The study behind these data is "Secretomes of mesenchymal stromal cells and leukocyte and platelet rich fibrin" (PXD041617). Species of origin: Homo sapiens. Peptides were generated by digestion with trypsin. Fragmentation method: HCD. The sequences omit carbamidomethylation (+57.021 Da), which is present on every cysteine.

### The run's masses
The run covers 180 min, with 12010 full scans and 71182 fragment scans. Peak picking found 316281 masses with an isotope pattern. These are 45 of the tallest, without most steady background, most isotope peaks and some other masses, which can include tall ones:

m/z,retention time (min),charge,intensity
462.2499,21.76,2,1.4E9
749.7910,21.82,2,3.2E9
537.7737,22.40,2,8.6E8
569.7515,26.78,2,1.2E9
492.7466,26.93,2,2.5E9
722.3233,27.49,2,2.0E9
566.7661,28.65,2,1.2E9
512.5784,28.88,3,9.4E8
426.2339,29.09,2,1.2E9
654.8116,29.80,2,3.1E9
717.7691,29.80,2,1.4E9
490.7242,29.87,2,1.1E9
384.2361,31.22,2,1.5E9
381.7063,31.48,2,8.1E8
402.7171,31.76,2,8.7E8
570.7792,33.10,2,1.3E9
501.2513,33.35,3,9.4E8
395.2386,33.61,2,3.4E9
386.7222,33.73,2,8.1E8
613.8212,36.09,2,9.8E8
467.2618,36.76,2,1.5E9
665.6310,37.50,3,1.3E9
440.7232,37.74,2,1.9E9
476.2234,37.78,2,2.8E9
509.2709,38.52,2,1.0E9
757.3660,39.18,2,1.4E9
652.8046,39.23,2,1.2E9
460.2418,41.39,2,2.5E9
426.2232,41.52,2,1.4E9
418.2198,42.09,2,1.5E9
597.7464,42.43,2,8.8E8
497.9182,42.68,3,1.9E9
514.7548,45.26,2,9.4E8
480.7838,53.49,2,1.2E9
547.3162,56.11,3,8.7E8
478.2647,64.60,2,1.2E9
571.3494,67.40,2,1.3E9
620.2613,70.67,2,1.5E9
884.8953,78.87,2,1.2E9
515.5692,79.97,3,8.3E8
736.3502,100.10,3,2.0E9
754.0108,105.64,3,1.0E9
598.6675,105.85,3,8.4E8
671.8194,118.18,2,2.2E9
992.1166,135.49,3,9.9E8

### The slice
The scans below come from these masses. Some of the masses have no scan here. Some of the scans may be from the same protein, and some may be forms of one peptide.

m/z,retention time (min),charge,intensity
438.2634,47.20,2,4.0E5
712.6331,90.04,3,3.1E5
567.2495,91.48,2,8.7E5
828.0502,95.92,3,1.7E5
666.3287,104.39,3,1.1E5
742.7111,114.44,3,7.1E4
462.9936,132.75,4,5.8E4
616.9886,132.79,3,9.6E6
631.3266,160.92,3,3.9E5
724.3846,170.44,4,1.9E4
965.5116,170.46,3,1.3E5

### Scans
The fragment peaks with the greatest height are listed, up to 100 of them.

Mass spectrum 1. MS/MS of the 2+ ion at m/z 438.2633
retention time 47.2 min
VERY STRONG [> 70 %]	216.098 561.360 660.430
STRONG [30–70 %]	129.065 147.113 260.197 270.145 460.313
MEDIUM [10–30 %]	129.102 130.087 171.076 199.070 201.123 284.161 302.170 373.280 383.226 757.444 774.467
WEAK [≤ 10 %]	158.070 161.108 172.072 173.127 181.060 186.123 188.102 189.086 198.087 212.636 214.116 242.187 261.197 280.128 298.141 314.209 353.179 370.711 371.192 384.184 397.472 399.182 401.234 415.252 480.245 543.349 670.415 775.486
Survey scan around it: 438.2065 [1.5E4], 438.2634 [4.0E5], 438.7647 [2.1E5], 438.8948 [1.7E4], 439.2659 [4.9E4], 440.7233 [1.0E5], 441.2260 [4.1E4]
Possible sequences: not identified

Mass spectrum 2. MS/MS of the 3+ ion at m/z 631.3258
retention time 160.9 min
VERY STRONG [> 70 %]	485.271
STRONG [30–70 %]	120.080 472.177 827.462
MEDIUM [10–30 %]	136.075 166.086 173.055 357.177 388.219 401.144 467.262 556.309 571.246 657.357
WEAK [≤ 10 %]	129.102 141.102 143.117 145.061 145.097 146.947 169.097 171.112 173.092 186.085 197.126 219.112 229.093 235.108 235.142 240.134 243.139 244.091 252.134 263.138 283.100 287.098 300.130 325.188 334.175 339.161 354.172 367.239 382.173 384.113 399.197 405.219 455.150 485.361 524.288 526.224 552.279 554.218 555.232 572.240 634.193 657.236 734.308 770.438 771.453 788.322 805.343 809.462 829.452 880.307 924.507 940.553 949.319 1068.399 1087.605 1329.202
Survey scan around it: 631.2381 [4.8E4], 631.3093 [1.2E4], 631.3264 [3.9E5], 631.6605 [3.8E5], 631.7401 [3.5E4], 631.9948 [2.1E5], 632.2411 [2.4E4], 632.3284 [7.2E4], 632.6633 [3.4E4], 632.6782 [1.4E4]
Possible sequences:
1) (+43.01)-ENNAVYAFLGLTAPPGSK (90%)
Source protein: Adapter SH3BGRL (SH3BGRL, O75368)
Annotation: {"120.080": "imm. F", "129.102": "y1-18", "136.075": "imm. Y", "141.102": "int AP-28", "143.117": "int AV-28", "145.061": "a1", "145.097": "int TA-28", "169.097": "int AP", "171.112": "int AV", "173.055": "b1", "173.092": "int TA", "186.085": "int NA", "219.112": "int AF", "229.093": "int NN", "235.108": "int YA", "235.142": "int VY-28", "243.139": "y5(2+)", "252.134": "int PPG", "263.138": "int VY", "287.098": "b2", "300.130": "int NNA", "334.175": "int AVY", "382.173": "int YAF", "384.113": "b3-17", "388.219": "y4", "399.197": "int NNAV", "401.144": "b3", "455.150": "b4-17", "467.262": "y5-18", "472.177": "b4", "485.271": "y5", "554.218": "b5-17", "556.309": "y6", "571.246": "b5", "657.357": "y7", "734.308": "b6", "770.438": "y8", "788.322": "b7-17", "805.343": "b7", "827.462": "y9", "940.553": "y10", "1087.605": "y11"}

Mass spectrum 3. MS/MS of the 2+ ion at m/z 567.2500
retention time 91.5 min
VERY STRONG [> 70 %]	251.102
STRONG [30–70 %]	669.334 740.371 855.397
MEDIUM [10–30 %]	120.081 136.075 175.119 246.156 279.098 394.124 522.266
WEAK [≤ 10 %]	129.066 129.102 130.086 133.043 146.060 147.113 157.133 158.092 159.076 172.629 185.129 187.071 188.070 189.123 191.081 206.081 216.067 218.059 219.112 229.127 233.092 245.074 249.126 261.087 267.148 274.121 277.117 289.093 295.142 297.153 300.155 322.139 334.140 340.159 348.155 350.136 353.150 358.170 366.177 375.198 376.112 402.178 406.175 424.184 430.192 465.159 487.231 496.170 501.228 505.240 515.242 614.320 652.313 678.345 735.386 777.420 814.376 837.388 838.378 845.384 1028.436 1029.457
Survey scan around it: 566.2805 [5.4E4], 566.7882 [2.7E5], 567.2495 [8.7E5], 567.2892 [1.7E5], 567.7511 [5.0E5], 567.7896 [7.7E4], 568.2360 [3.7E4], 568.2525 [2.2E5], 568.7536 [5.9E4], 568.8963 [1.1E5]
Possible sequences:
1) DYDAFFEAR (99%)
Source protein: Adapter SH3BGRL (SH3BGRL, O75368)
Annotation: {"120.081": "imm. F", "136.075": "imm. Y", "158.092": "y1-17", "159.076": "int DA-28", "175.119": "y1", "187.071": "int DA", "219.112": "int AF", "229.127": "y2-17", "246.156": "y2", "251.102": "a2", "261.087": "b2-18", "267.148": "int FF-28", "277.117": "int FE", "279.098": "b2", "295.142": "int FF", "334.140": "int DAF", "348.155": "int FEA", "350.136": "int YDA", "358.170": "y3-17", "375.198": "y3", "376.112": "b3-18", "394.124": "b3", "406.175": "int FFE-18", "424.184": "int FFE", "465.159": "b4", "505.240": "y4-17", "522.266": "y4", "652.313": "y5-17", "669.334": "y5", "740.371": "y6", "837.388": "y7-18", "838.378": "y7-17", "855.397": "y7"}

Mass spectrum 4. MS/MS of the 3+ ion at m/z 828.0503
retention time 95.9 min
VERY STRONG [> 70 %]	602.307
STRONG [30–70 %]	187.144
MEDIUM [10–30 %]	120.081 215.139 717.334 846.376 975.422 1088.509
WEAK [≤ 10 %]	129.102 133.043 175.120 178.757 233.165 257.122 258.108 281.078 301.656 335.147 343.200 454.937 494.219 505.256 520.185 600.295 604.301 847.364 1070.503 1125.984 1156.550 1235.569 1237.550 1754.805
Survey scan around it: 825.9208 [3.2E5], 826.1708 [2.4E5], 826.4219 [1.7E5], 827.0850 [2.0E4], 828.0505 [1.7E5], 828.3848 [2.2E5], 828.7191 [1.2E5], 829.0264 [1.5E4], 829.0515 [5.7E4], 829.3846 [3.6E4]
Possible sequences:
1) TLQQEKPDFCFLEEDPGICR (99%)
Source protein: Tissue factor pathway inhibitor (TFPI, P10646)
Annotation: {"120.081": "imm. F", "133.043": "imm. C(cam)", "175.120": "y1", "187.144": "a2", "215.139": "b2", "257.122": "int QQ", "258.108": "int QE", "301.656": "y5(2+)", "335.147": "y2", "343.200": "b3", "505.256": "y4", "520.185": "int PDFC", "600.295": "b5", "602.307": "y5", "717.334": "y6", "846.376": "y7", "975.422": "y8", "1070.503": "b9-17", "1088.509": "y9", "1125.984": "y18-17(2+)", "1235.569": "y10"}

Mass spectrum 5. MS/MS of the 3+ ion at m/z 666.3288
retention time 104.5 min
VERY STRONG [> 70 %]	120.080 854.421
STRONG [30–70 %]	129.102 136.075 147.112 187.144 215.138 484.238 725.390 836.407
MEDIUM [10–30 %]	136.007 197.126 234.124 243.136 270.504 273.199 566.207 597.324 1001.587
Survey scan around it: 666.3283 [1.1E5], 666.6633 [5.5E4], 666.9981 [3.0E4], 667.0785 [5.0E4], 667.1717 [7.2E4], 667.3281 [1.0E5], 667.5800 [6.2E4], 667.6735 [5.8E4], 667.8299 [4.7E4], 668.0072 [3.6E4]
Possible sequences:
1) ELTTEIDNNIEQISSYK (90%)
Source protein: Keratin, type I cytoskeletal 10 (KRT10, P13645) (or a close relative), a common contaminant
Annotation: {"129.102": "y1-18", "136.075": "imm. Y", "147.112": "y1", "215.138": "a2", "243.136": "b2", "484.238": "y4", "597.324": "y5", "725.390": "y6", "836.407": "y7-18", "854.421": "y7"}

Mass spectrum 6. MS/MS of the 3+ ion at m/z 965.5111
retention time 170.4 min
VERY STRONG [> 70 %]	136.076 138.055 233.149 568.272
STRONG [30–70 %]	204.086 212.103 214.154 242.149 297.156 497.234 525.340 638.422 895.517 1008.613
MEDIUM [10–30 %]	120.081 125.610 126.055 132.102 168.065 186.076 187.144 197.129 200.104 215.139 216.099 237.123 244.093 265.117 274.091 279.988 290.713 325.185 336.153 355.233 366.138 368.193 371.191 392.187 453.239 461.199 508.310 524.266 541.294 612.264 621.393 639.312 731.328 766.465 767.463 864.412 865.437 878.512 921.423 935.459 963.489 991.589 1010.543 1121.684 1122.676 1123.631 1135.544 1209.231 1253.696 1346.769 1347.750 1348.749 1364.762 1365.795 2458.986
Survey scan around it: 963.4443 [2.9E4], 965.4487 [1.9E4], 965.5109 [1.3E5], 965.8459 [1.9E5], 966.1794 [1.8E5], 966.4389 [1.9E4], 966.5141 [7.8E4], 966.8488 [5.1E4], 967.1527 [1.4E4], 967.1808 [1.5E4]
Possible sequences:
1) QILLGIQELLNEPNIQDPAQAEAYTI (90%)
Source protein: SUMO-conjugating enzyme UBC9 (UBE2I, P63279)
Annotation: {"132.102": "y1", "136.076": "imm. Y", "214.154": "a2", "215.139": "y2-18", "233.149": "y2", "242.149": "b2", "297.156": "int PAQ", "325.185": "int PNI", "336.153": "int AYT", "355.233": "b3", "368.193": "int PAQA", "371.191": "int IQE", "497.234": "int PAQAE", "508.310": "b5-17", "525.340": "b5", "568.272": "int PNIQD", "621.393": "b6-17", "638.422": "b6", "878.512": "b8-17", "895.517": "b8", "963.489": "y9", "991.589": "b9-17", "1008.613": "b9", "1121.684": "b10", "1346.769": "b12-18", "1347.750": "b12-17", "1348.749": "b12-17 iso1", "1364.762": "b12"}

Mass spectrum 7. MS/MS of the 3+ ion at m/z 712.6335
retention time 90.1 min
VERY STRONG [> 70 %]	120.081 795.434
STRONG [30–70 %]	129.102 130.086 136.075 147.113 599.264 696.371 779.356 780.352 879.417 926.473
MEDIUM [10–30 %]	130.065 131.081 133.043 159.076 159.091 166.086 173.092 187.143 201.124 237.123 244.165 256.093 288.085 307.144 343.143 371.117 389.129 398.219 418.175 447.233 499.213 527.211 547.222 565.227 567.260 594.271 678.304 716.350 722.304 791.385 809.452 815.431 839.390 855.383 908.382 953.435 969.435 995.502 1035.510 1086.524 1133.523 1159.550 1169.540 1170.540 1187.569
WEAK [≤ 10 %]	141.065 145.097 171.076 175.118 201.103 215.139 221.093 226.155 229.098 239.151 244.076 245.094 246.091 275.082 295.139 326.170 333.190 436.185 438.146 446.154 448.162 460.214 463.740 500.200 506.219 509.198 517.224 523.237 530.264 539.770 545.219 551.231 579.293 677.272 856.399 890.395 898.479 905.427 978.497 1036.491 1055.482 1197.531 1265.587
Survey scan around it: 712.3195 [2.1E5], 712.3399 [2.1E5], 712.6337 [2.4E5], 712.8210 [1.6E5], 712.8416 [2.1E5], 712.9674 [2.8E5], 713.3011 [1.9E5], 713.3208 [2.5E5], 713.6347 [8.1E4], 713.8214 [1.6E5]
Possible sequences:
1) YGGCLGNMNNFETLEECK (99%)
Source protein: Tissue factor pathway inhibitor (TFPI, P10646)
Annotation: {"120.081": "imm. F", "129.102": "y1-18", "130.086": "y1-17", "133.043": "imm. C(cam)", "136.075": "imm. Y", "147.113": "y1", "221.093": "b2", "275.082": "int GGC", "307.144": "y2", "418.175": "y3-18", "436.185": "y3", "438.146": "b4", "523.237": "a5", "547.222": "y4-18", "551.231": "b5", "565.227": "y4", "678.304": "y5", "722.304": "b7", "779.356": "y6", "890.395": "y7-18", "1055.482": "y8"}

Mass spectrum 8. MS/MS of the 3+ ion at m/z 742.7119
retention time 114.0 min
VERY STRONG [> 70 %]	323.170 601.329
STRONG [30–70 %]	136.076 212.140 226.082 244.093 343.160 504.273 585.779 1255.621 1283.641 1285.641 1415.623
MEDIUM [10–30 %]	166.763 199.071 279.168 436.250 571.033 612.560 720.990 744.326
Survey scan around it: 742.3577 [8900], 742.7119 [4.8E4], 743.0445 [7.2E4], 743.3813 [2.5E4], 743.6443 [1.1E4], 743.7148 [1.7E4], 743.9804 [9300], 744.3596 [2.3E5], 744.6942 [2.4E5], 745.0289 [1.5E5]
Possible sequences:
1) ENVPENSRPATGYPLPPQIF (90%)
Source protein: Adapter SH3BGRL (SH3BGRL, O75368)
Annotation: {"136.076": "imm. Y", "226.082": "b2-18", "244.093": "b2", "279.168": "y2", "323.170": "int PPQ", "343.160": "b3", "436.250": "int LPPQ", "504.273": "y4", "601.329": "y5", "1283.641": "y12-17", "1415.623": "b13"}

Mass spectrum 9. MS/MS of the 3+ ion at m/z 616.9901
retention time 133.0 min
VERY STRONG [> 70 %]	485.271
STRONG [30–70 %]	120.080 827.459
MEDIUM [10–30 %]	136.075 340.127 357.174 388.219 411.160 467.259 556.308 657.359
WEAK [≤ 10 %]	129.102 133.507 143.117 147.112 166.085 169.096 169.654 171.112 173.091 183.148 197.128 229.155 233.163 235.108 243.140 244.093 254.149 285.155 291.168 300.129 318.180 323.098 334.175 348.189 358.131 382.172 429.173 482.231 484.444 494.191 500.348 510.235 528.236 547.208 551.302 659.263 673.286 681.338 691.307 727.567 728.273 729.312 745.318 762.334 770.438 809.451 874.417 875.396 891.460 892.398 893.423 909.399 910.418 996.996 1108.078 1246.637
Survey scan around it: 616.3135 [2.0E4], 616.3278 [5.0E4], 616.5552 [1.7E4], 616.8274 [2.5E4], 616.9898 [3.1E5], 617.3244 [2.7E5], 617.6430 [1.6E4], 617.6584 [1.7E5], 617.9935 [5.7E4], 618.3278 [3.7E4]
Compared with scan 2, this peptide measures about 43.01 Da lighter. Shared peaks include scan 2's y4, y5, y5(2+), y6, y7, y8 and y9. Shifted by that mass: that scan's b2 to 244.093, b3 to 358.131, b4 to 429.173, b5 to 528.236, b6 to 691.307.
Possible sequences:
1) ENNAVYAFLGLTAPPGSK (99%)
Source protein: Adapter SH3BGRL (SH3BGRL, O75368)
Annotation: {"120.080": "imm. F", "129.102": "y1-18", "136.075": "imm. Y", "143.117": "int AV-28", "147.112": "y1", "169.096": "int AP", "171.112": "int AV", "173.091": "int TA", "235.108": "int YA", "243.140": "y5(2+)", "244.093": "b2", "285.155": "int NAV", "291.168": "y3", "300.129": "int NNA", "318.180": "int FLG", "334.175": "int AVY", "340.127": "b3-18", "358.131": "b3", "388.219": "y4", "411.160": "b4-18", "429.173": "b4", "467.259": "y5-18", "485.271": "y5", "510.235": "b5-18", "528.236": "b5", "556.308": "y6", "657.359": "y7", "673.286": "b6-18", "691.307": "b6", "745.318": "b7-17", "762.334": "b7", "770.438": "y8", "809.451": "y9-18", "827.459": "y9", "909.399": "b8"}

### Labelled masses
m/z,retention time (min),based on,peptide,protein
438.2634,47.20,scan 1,unknown,-
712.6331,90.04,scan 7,YGGCLGNMNNFETLEECK,TFPI
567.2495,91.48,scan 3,DYDAFFEAR,SH3BGRL
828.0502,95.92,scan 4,TLQQEKPDFCFLEEDPGICR,TFPI
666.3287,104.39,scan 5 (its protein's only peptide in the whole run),ELTTEIDNNIEQISSYK,"KRT10 (or a close relative), a contaminant (rests on one peptide)"
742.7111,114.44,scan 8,ENVPENSRPATGYPLPPQIF,SH3BGRL
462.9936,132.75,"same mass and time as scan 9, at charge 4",ENNAVYAFLGLTAPPGSK,SH3BGRL
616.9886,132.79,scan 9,ENNAVYAFLGLTAPPGSK,SH3BGRL
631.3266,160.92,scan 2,(+43.01)-ENNAVYAFLGLTAPPGSK,SH3BGRL
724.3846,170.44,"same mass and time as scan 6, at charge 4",QILLGIQELLNEPNIQDPAQAEAYTI,UBE2I
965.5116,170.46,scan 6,QILLGIQELLNEPNIQDPAQAEAYTI,UBE2I

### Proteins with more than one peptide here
- Scans 2, 3, 8 and 9: 3 peptides of Adapter SH3BGRL (SH3BGRL, O75368). These scans cover residues 51-70 and 78-104 of its 114 residues.
- Scans 4 and 7: 2 peptides of Tissue factor pathway inhibitor (TFPI, P10646). These scans cover residues 116-135 and 155-172 of its 304 residues.